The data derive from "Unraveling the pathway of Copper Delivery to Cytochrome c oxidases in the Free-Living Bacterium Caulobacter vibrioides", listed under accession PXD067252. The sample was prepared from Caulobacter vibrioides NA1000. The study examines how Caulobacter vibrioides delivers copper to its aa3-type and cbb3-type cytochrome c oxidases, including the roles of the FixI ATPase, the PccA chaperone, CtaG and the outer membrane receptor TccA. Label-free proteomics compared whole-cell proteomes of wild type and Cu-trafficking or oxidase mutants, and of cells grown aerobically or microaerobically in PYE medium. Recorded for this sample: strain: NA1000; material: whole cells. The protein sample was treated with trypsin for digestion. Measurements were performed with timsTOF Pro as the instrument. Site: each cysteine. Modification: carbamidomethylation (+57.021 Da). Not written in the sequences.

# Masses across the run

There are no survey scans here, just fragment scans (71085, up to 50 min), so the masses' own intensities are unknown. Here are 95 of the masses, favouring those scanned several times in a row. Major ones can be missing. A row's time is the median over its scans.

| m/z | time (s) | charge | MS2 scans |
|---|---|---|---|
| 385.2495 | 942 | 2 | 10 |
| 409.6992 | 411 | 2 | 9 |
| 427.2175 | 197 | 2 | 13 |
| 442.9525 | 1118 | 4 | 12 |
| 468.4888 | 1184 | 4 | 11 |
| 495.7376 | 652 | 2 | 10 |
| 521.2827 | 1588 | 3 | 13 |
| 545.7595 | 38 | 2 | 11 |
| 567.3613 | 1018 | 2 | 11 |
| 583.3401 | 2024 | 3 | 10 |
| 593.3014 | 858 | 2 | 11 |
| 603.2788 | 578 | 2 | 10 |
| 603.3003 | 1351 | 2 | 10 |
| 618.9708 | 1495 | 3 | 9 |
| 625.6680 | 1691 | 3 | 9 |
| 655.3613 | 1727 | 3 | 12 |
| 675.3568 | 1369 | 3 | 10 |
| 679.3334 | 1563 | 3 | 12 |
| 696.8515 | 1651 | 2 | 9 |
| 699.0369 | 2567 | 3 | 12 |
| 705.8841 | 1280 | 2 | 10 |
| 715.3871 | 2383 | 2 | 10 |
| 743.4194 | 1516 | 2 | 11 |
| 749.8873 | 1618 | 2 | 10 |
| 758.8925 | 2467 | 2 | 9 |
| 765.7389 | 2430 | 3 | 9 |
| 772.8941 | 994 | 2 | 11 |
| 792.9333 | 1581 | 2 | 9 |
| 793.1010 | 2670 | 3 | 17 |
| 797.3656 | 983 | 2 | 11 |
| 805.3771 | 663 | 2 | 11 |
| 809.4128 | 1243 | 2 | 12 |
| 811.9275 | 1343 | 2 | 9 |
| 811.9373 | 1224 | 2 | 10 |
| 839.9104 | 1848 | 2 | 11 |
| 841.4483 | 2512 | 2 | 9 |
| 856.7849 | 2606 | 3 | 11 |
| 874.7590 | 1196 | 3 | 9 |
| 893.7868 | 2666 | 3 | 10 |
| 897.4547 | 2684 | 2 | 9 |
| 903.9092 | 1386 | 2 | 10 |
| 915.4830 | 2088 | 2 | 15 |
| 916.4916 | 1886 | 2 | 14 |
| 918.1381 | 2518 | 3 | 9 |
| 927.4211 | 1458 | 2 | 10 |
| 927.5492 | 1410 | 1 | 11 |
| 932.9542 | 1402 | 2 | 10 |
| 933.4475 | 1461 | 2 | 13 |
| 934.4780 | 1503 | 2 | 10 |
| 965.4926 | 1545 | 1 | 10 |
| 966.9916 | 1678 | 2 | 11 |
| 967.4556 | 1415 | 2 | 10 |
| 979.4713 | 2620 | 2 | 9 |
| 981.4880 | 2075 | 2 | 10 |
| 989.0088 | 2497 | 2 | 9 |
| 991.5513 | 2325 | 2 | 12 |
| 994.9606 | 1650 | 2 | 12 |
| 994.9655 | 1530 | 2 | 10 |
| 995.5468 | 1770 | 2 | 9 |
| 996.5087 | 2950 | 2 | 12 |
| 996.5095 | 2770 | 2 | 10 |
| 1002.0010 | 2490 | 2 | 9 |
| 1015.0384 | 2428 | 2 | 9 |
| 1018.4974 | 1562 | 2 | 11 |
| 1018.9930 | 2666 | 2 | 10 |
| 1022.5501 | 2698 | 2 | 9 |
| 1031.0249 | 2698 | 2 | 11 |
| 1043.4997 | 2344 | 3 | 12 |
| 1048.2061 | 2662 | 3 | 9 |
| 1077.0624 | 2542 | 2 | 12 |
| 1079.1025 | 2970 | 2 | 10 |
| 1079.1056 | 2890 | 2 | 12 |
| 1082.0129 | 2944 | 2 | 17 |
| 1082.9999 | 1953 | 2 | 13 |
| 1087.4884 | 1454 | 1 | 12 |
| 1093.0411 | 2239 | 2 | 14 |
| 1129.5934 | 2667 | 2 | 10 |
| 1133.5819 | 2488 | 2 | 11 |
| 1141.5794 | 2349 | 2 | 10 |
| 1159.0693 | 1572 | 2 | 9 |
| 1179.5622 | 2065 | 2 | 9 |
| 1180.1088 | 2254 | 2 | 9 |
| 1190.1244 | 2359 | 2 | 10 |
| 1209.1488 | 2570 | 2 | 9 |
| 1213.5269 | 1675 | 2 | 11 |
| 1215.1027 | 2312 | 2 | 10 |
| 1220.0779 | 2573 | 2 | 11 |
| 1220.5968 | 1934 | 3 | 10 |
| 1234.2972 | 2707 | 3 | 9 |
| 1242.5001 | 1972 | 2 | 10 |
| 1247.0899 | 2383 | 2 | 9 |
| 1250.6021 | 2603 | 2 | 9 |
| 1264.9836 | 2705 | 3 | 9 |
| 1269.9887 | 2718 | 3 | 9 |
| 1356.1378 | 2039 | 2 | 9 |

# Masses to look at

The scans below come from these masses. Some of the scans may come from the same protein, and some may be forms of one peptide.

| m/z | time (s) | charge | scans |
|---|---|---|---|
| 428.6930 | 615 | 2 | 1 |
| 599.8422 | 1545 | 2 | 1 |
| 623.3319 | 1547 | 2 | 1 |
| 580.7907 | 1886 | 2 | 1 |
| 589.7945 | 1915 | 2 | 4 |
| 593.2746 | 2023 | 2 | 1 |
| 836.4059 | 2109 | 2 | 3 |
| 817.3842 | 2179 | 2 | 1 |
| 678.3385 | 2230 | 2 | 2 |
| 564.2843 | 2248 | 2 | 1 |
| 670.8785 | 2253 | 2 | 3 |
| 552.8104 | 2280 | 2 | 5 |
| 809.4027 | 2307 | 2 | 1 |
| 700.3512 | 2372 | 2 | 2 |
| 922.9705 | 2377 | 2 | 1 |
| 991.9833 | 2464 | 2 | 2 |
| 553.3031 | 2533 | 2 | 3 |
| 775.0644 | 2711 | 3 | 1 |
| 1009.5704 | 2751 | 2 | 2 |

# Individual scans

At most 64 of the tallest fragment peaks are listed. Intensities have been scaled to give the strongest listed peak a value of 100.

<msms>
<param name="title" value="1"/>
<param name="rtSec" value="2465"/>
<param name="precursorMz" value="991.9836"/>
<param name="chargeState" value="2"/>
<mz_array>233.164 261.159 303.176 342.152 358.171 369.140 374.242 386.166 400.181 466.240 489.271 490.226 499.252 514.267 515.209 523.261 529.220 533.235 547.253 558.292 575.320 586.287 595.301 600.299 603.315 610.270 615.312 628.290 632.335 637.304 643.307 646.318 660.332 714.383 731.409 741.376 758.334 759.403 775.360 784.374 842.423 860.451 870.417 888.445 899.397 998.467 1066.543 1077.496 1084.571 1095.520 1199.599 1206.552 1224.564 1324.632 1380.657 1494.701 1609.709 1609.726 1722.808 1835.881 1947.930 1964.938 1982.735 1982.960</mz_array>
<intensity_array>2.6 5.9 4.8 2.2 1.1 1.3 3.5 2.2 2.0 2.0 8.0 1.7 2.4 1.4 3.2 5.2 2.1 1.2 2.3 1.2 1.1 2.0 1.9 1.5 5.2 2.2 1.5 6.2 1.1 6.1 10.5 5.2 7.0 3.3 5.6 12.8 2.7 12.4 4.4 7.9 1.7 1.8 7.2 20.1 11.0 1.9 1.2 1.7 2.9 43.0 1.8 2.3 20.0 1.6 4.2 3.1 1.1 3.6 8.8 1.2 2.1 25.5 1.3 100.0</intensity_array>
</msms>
Candidate peptides:
- FLIDNGVEPVDFNGYGAR (confidence 99%)
Labelled peaks:
233.164 a(2)
261.159 b(2)
303.176 y(3)
374.242 b(3)
386.166 internal DNGV
400.181 internal IDNG
466.240 y(4)
489.271 b(4)
523.261 y(5)
575.320 a(5)
586.287 b(5)-NH3
603.315 b(5)
632.335 a(6)
637.304 y(6)
643.307 b(6)-NH3
660.332 b(6)
731.409 a(7)
759.403 b(7)
784.374 y(7)
860.451 a(8)
888.445 b(8)
899.397 y(8)
998.467 y(9)
1066.543 b(10)-H2O
1077.496 y(10)-H2O
1084.571 b(10)
1095.520 y(10)
1199.599 b(11)
1206.552 y(11)-H2O
1224.564 y(11)
1380.657 y(13)
1494.701 y(14)
1609.726 y(15)
1722.808 y(16)
1835.881 y(17)
1982.960 parent

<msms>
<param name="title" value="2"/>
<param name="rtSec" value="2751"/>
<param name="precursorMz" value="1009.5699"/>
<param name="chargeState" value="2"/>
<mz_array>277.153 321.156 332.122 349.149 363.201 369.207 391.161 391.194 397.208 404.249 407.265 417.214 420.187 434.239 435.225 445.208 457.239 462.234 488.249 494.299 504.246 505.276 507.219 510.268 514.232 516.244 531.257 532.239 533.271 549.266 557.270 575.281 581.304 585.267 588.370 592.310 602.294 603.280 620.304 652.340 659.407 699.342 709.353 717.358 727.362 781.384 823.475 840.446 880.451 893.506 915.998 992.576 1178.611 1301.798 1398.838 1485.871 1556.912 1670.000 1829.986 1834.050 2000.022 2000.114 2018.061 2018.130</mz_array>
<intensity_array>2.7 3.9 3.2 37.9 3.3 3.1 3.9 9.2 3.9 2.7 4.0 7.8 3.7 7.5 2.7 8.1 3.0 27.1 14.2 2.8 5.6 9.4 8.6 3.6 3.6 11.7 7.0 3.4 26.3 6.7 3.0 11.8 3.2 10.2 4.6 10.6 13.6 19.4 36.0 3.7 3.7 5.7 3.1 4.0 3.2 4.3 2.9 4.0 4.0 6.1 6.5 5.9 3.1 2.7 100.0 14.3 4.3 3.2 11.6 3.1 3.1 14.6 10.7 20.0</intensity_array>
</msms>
Candidate peptides:
- ANYLASPPLVVAYALAGSLK (confidence 95%)
Labelled peaks:
277.153 internal YL
321.156 a(3)
332.122 b(3)-NH3
349.149 b(3)
391.194 internal NYL
404.249 y(4)
407.265 internal PPLV
434.239 a(4)
435.225 internal YLAS
445.208 b(4)-NH3
462.234 b(4)
505.276 a(5)
516.244 b(5)-NH3
533.271 b(5)
588.370 y(6)
592.310 a(6)
602.294 b(6)-H2O
603.280 b(6)-NH3
620.304 b(6)
659.407 y(7)
699.342 b(7)-H2O
717.358 b(7)
893.506 y(9)
992.576 y(10)
1301.798 y(13)
1398.838 y(14)
1485.871 y(15)
1556.912 y(16)
1670.000 y(17)
2018.130 parent

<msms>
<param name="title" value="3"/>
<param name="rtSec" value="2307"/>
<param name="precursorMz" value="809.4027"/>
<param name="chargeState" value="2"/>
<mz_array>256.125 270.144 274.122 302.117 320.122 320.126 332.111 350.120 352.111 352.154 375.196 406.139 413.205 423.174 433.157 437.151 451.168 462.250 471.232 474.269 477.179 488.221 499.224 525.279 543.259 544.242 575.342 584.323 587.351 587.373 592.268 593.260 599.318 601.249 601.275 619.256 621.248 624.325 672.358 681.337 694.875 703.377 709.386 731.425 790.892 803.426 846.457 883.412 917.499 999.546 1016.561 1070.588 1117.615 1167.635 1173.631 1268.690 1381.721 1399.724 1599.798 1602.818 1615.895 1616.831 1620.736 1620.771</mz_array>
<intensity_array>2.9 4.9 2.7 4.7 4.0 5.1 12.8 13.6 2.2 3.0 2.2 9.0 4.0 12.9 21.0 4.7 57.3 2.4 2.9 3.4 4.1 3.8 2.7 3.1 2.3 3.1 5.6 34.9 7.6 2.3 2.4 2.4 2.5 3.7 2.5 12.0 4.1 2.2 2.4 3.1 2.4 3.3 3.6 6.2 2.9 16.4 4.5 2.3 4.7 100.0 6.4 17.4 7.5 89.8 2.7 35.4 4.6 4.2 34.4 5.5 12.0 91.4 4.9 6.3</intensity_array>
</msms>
Candidate peptides:
- MSMTPAPVTDIVEAR (confidence 99%)
Labelled peaks:
270.144 internal TPA
302.117 internal SMT-H2O
320.126 internal SMT
332.111 b(3)-H2O
350.120 b(3)
375.196 y(3)
413.205 internal PVTD
423.174 a(4)
433.157 b(4)-H2O
451.168 b(4)
474.269 y(4)
584.323 y(11)++
587.351 y(5)
601.249 b(6)-H2O
619.256 b(6)
803.426 y(7)
999.546 y(9)
1070.588 y(10)
1167.635 y(11)
1268.690 y(12)
1381.721 y(13)-H2O
1399.724 y(13)

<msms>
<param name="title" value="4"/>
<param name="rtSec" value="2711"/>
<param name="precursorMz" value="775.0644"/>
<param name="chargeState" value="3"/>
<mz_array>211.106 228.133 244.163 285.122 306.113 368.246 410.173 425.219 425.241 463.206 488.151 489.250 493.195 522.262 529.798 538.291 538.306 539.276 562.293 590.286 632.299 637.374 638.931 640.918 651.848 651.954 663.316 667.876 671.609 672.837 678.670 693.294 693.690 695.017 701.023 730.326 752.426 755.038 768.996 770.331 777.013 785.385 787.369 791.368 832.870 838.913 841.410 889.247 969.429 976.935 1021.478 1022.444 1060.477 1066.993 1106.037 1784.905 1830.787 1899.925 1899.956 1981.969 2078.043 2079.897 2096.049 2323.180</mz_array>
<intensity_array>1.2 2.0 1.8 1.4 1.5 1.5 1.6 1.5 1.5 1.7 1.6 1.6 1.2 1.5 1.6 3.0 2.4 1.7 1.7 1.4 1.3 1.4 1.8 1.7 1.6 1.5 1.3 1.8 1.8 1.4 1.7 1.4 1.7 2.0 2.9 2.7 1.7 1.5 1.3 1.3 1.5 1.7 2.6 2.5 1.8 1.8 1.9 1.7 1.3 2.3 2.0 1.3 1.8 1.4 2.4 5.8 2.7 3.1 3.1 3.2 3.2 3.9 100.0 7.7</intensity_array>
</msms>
Candidate peptides:
- LNPVDLVIDHSVMVDNFGNPK (confidence 90%)
Labelled peaks:
211.106 b(2)-NH3
228.133 b(2)
244.163 y(2)
425.241 internal PVDL
522.262 b(5)-NH3
539.276 b(5)
562.293 y(5)
651.848 b(12)++
730.326 y(13)++
791.368 y(7)
1021.478 y(9)
1784.905 y(16)
1899.925 y(17)
1981.969 y(18)-NH3
2078.043 y(19)-H2O
2096.049 y(19)

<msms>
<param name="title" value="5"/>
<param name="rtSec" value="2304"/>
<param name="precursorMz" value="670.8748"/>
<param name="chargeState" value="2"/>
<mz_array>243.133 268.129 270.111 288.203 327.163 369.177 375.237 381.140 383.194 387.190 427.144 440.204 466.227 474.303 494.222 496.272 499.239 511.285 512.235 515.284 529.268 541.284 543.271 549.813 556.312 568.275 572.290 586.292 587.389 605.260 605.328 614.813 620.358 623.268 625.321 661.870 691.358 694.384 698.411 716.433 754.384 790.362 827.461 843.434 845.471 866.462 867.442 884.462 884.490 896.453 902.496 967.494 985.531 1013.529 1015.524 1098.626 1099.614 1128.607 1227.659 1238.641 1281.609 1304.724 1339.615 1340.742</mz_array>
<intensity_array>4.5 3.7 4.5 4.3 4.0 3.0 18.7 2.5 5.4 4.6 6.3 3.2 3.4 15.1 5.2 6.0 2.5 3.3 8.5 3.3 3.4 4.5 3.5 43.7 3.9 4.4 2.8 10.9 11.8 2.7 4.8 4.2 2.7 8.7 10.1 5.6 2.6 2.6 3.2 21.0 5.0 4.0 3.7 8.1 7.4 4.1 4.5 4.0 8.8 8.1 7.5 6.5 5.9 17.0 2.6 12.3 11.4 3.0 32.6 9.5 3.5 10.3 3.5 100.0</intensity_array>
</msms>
Candidate peptides:
- LELT[Dehydrated]GEEIVSIR (confidence 85%)
Labelled peaks:
243.133 b(2)
270.111 internal T[Dehydrated]GE
288.203 y(2)
375.237 y(3)
383.194 internal ELT[Dehydrated]G
474.303 y(4)
496.272 b(5)
549.813 y(10)++
587.389 y(5)
605.328 y(11)-H2O++
625.321 b(6)
661.870 parent-H2O++
716.433 y(6)
827.461 y(7)-H2O
845.471 y(7)
867.442 b(8)
884.490 y(8)-H2O
902.496 y(8)
985.531 y(9)
1098.626 y(10)
1227.659 y(11)
1340.742 parent

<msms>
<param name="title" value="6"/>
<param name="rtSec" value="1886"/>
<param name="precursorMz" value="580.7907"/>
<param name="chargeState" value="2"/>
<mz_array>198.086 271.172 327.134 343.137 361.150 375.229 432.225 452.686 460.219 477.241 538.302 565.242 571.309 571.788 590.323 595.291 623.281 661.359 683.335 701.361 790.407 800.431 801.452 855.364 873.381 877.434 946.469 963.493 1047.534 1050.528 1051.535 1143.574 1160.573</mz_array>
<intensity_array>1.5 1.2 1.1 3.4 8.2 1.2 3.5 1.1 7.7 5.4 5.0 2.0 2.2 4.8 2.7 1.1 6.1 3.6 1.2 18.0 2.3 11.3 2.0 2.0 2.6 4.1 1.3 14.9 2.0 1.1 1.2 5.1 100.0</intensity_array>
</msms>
Candidate peptides:
- QS[Dehydrated]YVYYSLR (confidence 70%)
Labelled peaks:
198.086 b(2)
271.172 y(2)-NH3
343.137 b(3)-H2O
361.150 b(3)
432.225 a(4)
460.219 b(4)
538.302 y(4)
571.788 parent-H2O++
595.291 a(5)
623.281 b(5)
701.361 y(5)
800.431 y(6)
855.364 b(7)-H2O
873.381 b(7)
946.469 y(7)-NH3
963.493 y(7)
1160.573 parent

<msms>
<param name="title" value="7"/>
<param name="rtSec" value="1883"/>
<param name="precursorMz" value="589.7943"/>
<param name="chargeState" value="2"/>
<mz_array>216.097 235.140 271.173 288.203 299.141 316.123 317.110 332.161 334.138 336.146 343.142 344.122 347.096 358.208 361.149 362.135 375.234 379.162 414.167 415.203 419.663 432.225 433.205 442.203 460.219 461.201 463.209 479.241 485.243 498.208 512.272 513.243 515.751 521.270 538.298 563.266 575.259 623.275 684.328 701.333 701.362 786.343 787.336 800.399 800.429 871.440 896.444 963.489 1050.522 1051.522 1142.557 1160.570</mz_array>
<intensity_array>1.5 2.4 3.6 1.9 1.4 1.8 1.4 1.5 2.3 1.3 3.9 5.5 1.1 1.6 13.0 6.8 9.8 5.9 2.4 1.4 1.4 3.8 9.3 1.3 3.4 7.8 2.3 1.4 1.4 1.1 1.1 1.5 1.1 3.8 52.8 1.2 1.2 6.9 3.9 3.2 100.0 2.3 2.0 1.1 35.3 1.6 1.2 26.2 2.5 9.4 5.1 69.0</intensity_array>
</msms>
Candidate peptides:
- QSYVYYSLR (confidence 99%)
Labelled peaks:
216.097 b(2)
271.173 y(2)-NH3
288.203 y(2)
358.208 y(3)-NH3
361.149 b(3)-H2O
362.135 b(3)-NH3
375.234 y(3)
379.162 b(3)
414.167 internal YYS
460.219 b(4)-H2O
461.201 b(4)-NH3
521.270 y(4)-NH3
538.298 y(4)
684.328 y(5)-NH3
701.362 y(5)
786.343 b(6)-H2O
787.336 b(6)-NH3
800.429 y(6)
963.489 y(7)
1050.522 y(8)

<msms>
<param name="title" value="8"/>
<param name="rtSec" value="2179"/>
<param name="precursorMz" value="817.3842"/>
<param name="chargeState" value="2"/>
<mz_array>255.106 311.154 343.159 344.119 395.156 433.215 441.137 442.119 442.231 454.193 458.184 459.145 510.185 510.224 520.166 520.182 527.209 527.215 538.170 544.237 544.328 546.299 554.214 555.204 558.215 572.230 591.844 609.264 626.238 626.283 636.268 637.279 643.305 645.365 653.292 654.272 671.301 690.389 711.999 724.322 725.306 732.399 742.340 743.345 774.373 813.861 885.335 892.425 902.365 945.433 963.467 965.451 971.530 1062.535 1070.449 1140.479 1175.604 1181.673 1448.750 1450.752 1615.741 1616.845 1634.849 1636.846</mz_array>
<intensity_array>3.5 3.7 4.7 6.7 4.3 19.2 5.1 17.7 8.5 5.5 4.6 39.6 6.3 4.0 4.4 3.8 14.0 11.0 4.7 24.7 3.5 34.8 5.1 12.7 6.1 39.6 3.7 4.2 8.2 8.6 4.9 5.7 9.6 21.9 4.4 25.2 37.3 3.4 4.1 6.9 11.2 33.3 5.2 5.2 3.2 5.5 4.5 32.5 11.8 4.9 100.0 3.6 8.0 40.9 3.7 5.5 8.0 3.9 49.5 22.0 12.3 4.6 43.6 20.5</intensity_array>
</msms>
Candidate peptides:
- NDNDLVACSVLSGNR (confidence 99%)
Labelled peaks:
343.159 internal NDL
344.119 b(3)
433.215 y(4)
441.137 b(4)-H2O
442.119 b(4)-NH3
442.231 internal NDLV
458.184 internal DNDL
459.145 b(4)
544.237 a(5)
546.299 y(5)
554.214 b(5)-H2O
555.204 b(5)-NH3
572.230 b(5)
643.305 a(6)
645.365 y(6)
653.292 b(6)-H2O
654.272 b(6)-NH3
671.301 b(6)
724.322 b(7)-H2O
725.306 b(7)-NH3
732.399 y(7)
742.340 b(7)
885.335 b(8)-NH3
892.425 y(8)
902.365 b(8)
963.467 y(9)
1062.535 y(10)
1070.449 b(10)-H2O

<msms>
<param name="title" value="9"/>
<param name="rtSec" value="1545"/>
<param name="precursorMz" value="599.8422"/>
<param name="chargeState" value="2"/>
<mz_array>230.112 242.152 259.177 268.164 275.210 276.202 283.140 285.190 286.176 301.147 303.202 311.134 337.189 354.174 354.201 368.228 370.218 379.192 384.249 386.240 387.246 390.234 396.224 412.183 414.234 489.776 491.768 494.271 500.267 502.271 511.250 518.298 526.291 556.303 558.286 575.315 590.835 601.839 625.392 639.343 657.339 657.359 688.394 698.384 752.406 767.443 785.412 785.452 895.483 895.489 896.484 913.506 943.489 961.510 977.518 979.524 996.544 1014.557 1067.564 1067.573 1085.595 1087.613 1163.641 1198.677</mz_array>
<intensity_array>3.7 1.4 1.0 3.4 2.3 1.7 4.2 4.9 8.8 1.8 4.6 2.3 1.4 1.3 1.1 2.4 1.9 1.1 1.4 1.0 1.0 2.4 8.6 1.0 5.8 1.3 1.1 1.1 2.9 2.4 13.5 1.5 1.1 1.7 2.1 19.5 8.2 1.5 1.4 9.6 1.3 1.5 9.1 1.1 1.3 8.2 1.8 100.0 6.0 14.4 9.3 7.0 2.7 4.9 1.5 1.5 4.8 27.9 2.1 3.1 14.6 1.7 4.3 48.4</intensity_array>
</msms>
Candidate peptides:
- LATQPIGQDKK (confidence 99%)
Labelled peaks:
230.112 internal TQ
268.164 b(3)-H2O
275.210 y(2)
286.176 b(3)
386.240 a(4)
390.234 y(3)
396.224 b(4)-H2O
414.234 b(4)
511.250 internal PIGQD
518.298 y(4)
558.286 y(5)-NH3
575.315 y(5)
590.835 parent-H2O++
639.343 internal PIGQDK
688.394 y(6)
767.443 y(7)-H2O
785.452 y(7)
895.489 y(8)-H2O
896.484 y(8)-NH3
913.506 y(8)
996.544 y(9)-H2O
1014.557 y(9)
1067.573 y(10)-H2O
1085.595 y(10)
1198.677 parent

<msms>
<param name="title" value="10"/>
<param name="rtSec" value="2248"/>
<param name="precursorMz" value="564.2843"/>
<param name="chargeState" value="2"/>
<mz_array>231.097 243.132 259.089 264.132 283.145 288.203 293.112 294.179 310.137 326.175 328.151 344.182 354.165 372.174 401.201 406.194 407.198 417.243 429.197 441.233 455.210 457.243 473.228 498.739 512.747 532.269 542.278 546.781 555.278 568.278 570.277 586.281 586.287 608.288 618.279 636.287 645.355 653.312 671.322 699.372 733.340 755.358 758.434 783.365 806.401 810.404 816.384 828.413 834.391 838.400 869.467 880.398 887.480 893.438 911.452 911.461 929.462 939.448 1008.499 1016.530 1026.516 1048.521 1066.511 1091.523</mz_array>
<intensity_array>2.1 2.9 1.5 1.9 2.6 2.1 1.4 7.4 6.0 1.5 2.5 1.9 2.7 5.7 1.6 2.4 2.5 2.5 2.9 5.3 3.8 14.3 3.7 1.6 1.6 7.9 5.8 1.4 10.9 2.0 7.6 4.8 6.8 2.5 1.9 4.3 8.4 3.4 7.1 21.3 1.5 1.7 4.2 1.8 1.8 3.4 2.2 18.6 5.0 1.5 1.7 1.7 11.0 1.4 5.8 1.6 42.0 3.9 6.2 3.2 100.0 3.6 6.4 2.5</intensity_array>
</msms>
Candidate peptides:
- TPTELEYFK (confidence 99%)
Labelled peaks:
231.097 internal TE
243.132 internal EL
293.112 internal EY
294.179 y(2)
310.137 internal PTE-H2O
328.151 internal PTE
344.182 internal TEL
354.165 internal ELE-H2O
372.174 internal ELE
401.201 a(4)
406.194 y(6)-NH3++
429.197 b(4)
441.233 internal PTEL
457.243 y(3)
542.278 b(5)
555.278 parent-H2O++
568.278 y(4)-H2O
570.277 internal PTELE
586.287 y(4)
653.312 b(6)-H2O
671.322 b(6)
699.372 y(5)
733.340 internal PTELEY
810.404 y(6)-H2O
816.384 b(7)-H2O
828.413 y(6)
834.391 b(7)
911.452 y(7)-H2O
929.462 y(7)
1008.499 y(8)-H2O
1026.516 y(8)

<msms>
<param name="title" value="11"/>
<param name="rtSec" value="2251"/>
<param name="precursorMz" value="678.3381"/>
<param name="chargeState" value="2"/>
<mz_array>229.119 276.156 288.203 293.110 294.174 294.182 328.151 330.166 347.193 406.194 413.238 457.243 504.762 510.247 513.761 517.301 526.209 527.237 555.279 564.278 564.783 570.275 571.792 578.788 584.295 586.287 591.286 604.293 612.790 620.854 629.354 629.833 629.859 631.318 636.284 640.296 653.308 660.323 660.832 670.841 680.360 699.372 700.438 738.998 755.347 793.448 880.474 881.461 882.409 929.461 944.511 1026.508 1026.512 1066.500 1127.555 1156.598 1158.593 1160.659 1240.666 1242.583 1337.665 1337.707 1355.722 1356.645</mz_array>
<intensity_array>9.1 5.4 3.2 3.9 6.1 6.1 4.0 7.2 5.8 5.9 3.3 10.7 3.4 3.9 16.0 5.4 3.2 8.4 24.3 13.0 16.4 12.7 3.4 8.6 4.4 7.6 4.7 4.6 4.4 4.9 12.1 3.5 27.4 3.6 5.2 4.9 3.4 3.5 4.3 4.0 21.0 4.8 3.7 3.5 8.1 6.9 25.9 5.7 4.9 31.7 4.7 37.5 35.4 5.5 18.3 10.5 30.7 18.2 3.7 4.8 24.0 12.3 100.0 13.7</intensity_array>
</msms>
Compared with scan 10, this peptide measures about 228.11 Da heavier. Shared peaks include that scan's y(2), y(3), y(4), y(5), y(7) and y(8).
Candidate peptides:
- IDTPTELEYFK (confidence 99%)
Labelled peaks:
229.119 b(2)
294.182 y(2)
328.151 internal PTE
330.166 b(3)
406.194 y(6)-NH3++
457.243 y(3)
513.761 y(8)++
555.279 y(9)-H2O++
564.278 y(9)++
564.783 y(9)++ isotope
570.275 internal PTELE
586.287 y(4)
612.790 y(10)-H2O++
699.372 y(5)
929.461 y(7)
1026.512 y(8)
1127.555 y(9)
1242.583 y(10)

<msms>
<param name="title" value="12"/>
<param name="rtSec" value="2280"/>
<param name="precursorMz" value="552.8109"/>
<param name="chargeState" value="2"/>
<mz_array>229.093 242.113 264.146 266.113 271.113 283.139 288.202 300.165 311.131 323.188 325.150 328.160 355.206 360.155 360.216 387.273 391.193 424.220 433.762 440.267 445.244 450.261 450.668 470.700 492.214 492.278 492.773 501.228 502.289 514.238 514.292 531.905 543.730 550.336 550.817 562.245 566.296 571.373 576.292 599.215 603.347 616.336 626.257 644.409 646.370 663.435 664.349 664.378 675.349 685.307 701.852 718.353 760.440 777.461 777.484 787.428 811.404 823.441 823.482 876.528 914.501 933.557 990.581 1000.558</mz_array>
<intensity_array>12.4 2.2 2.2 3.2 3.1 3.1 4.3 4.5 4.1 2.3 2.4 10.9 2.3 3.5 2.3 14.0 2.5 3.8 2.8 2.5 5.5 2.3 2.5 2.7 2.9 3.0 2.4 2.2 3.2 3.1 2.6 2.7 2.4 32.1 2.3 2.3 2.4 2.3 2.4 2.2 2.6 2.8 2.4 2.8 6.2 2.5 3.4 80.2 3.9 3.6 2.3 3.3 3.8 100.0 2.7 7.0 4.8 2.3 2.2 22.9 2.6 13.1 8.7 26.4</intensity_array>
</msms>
Candidate peptides:
- NGGVLNYVLR (confidence 99%)
Labelled peaks:
229.093 b(3)
288.202 y(2)
300.165 a(4)
311.131 b(4)-NH3
328.160 b(4)
387.273 y(3)
424.220 b(5)-NH3
550.336 y(4)
664.378 y(5)
718.353 b(7)
760.440 y(6)-NH3
777.461 y(6)
876.528 y(7)
933.557 y(8)
990.581 y(9)

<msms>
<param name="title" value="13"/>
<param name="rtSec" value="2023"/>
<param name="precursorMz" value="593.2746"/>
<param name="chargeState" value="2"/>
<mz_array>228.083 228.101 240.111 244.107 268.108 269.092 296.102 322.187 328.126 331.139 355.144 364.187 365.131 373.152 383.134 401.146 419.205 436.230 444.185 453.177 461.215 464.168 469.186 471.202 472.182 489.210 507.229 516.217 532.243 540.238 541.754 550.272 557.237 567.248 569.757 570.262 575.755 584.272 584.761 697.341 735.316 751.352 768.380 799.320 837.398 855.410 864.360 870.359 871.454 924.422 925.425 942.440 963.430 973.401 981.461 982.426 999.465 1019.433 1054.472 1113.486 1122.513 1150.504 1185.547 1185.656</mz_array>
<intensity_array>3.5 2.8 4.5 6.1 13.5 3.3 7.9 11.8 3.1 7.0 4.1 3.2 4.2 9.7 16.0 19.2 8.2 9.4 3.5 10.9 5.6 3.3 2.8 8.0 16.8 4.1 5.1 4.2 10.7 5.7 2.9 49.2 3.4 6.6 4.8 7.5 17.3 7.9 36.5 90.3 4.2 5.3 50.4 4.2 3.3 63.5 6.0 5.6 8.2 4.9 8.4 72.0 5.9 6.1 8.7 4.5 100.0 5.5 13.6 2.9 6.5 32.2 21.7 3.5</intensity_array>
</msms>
Candidate peptides:
- WGSSAFNNFR (confidence 99%)
Labelled peaks:
244.107 b(2)
322.187 y(2)
331.139 b(3)
419.205 y(3)-NH3
436.230 y(3)
461.215 a(5)
471.202 b(5)-H2O
489.210 b(5)
550.272 y(4)
584.272 parent-H2O++
584.761 parent-NH3++
697.341 y(5)
751.352 y(6)-NH3
768.380 y(6)
837.398 y(7)-H2O
855.410 y(7)
864.360 b(8)
942.440 y(8)
981.461 y(9)-H2O
999.465 y(9)
1185.547 parent

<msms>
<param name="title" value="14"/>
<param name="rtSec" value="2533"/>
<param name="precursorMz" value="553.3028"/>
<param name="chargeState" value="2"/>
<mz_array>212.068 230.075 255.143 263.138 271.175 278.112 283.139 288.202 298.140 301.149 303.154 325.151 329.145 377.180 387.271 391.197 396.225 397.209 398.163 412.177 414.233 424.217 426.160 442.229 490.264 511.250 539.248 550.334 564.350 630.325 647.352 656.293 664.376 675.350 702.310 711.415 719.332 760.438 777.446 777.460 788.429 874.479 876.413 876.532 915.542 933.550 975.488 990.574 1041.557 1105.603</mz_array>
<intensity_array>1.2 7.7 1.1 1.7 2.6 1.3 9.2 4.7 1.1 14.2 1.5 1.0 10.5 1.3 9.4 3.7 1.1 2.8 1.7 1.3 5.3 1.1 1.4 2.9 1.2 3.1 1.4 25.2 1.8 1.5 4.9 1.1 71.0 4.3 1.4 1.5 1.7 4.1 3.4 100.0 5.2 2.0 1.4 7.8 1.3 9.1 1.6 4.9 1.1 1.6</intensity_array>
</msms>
Against scan 12, this peptide measures about 0.98 Da heavier. The peaks in common include that scan's y(2), y(3), y(4), y(5), y(6), y(7), y(8) and y(9). Shifted by that mass: scan 12's b(3) to 230.075, b(4) to 329.145, b(7) to 719.332.
Candidate peptides:
- N[Deamidated]GGVLNYVLR (confidence 99%)
Labelled peaks:
212.068 b(3)-H2O
230.075 b(3)
263.138 internal YV
271.175 y(2)-NH3
278.112 internal NY
288.202 y(2)
301.149 a(4)
329.145 b(4)
377.180 internal NYV
387.271 y(3)
391.197 internal LNY
414.233 a(5)
424.217 b(5)-H2O
442.229 b(5)
490.264 internal VLNY
539.248 b(6)-NH3
550.334 y(4)
647.352 y(5)-NH3
664.376 y(5)
702.310 b(7)-NH3
719.332 b(7)
760.438 y(6)-NH3
777.460 y(6)
876.532 y(7)
933.550 y(8)
990.574 y(9)
1105.603 parent

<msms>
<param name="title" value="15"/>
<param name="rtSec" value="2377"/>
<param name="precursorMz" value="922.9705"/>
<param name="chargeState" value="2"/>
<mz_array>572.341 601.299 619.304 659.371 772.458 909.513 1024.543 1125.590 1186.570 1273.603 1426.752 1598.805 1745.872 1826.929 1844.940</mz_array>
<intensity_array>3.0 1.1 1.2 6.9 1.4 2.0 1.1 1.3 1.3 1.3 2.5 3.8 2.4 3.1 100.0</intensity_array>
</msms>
Candidate peptides:
- VFGDSITTDHISPAGSIK (confidence 99%)
Labelled peaks:
572.341 y(6)
601.299 b(6)-H2O
619.304 b(6)
659.371 y(7)
772.458 y(8)
909.513 y(9)
1024.543 y(10)
1125.590 y(11)
1186.570 b(11)
1273.603 b(12)
1426.752 y(14)
1598.805 y(16)
1745.872 y(17)
1844.940 parent

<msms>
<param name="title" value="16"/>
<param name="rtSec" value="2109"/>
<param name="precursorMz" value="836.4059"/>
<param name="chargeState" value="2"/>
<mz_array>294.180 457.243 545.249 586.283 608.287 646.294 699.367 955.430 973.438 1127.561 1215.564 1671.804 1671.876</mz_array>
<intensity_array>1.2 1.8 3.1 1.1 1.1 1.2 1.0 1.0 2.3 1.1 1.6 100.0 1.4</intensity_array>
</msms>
Relative to scan 11, the neutral mass is about 316.14 Da heavier. Recurring here: scan 11's y(2), y(3), y(4), y(5) and y(9). Shifted by that mass: that scan's b(2) to 545.249 (b(4) here), b(3) to 646.294 (b(5) here).
Candidate peptides:
- CRIDTPTELEYFK (confidence 90%)
Labelled peaks:
294.180 y(2)
457.243 y(3)
545.249 b(4)
586.283 y(4)
608.287 b(10)++
646.294 b(5)
699.367 y(5)
955.430 b(8)-H2O
973.438 b(8)
1127.561 y(9)
1215.564 b(10)
1671.804 parent

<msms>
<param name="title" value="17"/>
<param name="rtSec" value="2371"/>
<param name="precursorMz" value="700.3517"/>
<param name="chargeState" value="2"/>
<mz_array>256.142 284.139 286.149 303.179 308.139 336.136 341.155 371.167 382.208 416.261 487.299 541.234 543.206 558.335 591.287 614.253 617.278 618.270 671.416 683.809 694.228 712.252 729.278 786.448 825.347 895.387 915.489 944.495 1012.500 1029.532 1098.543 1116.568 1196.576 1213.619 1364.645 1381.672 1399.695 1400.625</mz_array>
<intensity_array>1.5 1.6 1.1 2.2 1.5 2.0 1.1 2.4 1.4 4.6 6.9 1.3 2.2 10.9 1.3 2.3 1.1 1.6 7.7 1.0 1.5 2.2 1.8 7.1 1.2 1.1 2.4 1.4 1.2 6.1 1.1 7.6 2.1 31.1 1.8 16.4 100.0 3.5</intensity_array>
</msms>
Candidate peptides:
- WPSNEDIAALQR (confidence 99%)
Labelled peaks:
256.142 a(2)
284.139 b(2)
286.149 y(2)-NH3
303.179 y(2)
371.167 b(3)
416.261 y(3)
487.299 y(4)
543.206 internal PSNED
558.335 y(5)
614.253 b(5)
671.416 y(6)
712.252 b(6)-NH3
729.278 b(6)
786.448 y(7)
825.347 b(7)-NH3
895.387 b(8)-H2O
915.489 y(8)
1012.500 y(9)-NH3
1029.532 y(9)
1098.543 y(10)-H2O
1116.568 y(10)
1196.576 y(11)-NH3
1213.619 y(11)
1399.695 parent

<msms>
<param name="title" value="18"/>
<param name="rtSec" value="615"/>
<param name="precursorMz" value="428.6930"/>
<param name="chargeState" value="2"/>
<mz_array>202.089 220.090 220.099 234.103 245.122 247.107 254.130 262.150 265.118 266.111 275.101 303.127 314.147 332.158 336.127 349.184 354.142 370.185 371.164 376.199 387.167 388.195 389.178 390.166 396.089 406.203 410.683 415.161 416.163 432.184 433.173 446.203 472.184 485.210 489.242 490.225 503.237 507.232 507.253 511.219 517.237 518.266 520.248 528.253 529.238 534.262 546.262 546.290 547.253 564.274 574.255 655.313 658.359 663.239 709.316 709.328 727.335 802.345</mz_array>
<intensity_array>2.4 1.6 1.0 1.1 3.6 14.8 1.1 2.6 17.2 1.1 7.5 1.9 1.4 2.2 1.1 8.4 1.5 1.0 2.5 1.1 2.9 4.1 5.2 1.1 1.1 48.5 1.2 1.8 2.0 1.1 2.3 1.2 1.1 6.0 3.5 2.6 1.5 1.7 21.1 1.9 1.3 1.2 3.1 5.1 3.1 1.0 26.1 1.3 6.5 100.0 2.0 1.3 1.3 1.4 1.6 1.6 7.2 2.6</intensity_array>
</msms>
Candidate peptides:
- EYGTGSSR (confidence 99%)
Labelled peaks:
245.122 y(2)-NH3
254.130 y(5)++
262.150 y(2)
265.118 a(2)
275.101 b(2)-H2O
332.158 y(3)-NH3
349.184 y(3)
388.195 y(4)-H2O
389.178 y(4)-NH3
406.203 y(4)
433.173 b(4)-H2O
489.242 y(5)-H2O
490.225 y(5)-NH3
507.253 y(5)
546.262 y(6)-H2O
547.253 y(6)-NH3
564.274 y(6)
709.328 y(7)-H2O
727.335 y(7)

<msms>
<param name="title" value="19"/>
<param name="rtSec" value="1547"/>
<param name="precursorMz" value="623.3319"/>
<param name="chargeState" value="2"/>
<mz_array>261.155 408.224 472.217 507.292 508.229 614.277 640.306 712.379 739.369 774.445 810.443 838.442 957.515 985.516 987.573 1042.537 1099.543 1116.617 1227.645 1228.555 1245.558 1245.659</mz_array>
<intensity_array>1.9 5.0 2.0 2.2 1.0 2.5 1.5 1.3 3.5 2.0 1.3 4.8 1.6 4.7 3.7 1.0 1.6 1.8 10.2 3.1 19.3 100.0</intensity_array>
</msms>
Candidate peptides:
- EEGRPAVVFGGK (confidence 99%)
Labelled peaks:
261.155 y(3)
408.224 y(4)
472.217 b(4)
507.292 y(5)
640.306 b(6)
739.369 b(7)
774.445 y(8)
810.443 a(8)
838.442 b(8)
957.515 a(9)
985.516 b(9)
987.573 y(10)
1042.537 b(10)
1099.543 b(11)
1116.617 y(11)
1245.659 parent

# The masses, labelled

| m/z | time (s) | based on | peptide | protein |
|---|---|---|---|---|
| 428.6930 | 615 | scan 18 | EYGTGSSR | acnA |
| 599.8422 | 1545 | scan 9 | LATQPIGQDKK | acnA |
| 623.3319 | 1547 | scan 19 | EEGRPAVVFGGK | acnA |
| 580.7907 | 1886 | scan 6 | QS[Dehydrated]YVYYSLR (uncertain) | acnA, if the peptide is right |
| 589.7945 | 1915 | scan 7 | QSYVYYSLR | acnA |
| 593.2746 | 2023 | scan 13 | WGSSAFNNFR | acnA |
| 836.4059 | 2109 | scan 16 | CRIDTPTELEYFK | acnA |
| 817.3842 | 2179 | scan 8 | NDNDLVACSVLSGNR | acnA |
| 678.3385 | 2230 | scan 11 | IDTPTELEYFK | acnA |
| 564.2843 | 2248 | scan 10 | TPTELEYFK | acnA |
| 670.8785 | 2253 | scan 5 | LELT[Dehydrated]GEEIVSIR | acnA |
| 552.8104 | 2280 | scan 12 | NGGVLNYVLR | acnA |
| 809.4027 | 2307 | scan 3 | MSMTPAPVTDIVEAR | acnA |
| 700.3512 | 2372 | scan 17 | WPSNEDIAALQR | acnA |
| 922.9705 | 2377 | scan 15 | VFGDSITTDHISPAGSIK | acnA |
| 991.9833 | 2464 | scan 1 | FLIDNGVEPVDFNGYGAR | acnA |
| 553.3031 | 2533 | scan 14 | N[Deamidated]GGVLNYVLR | acnA |
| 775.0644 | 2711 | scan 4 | LNPVDLVIDHSVMVDNFGNPK | acnA |
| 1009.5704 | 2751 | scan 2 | ANYLASPPLVVAYALAGSLK | acnA |

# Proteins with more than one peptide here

- Scans 1, 2, 3, 4, 5, 7, 8, 9, 10, 11, 12, 13, 14, 15, 16, 17, 18 and 19: 17 peptides of Aconitate hydratase (acnA, A0A0H3CE29). These scans cover residues 18-26, 122-142, 164-173, 521-535, 547-566, 569-579, 589-600, 651-665, 669-686, 694-711, 761-780, 826-837 and 867-889 of its 895 residues. Scan 6 may belong here too.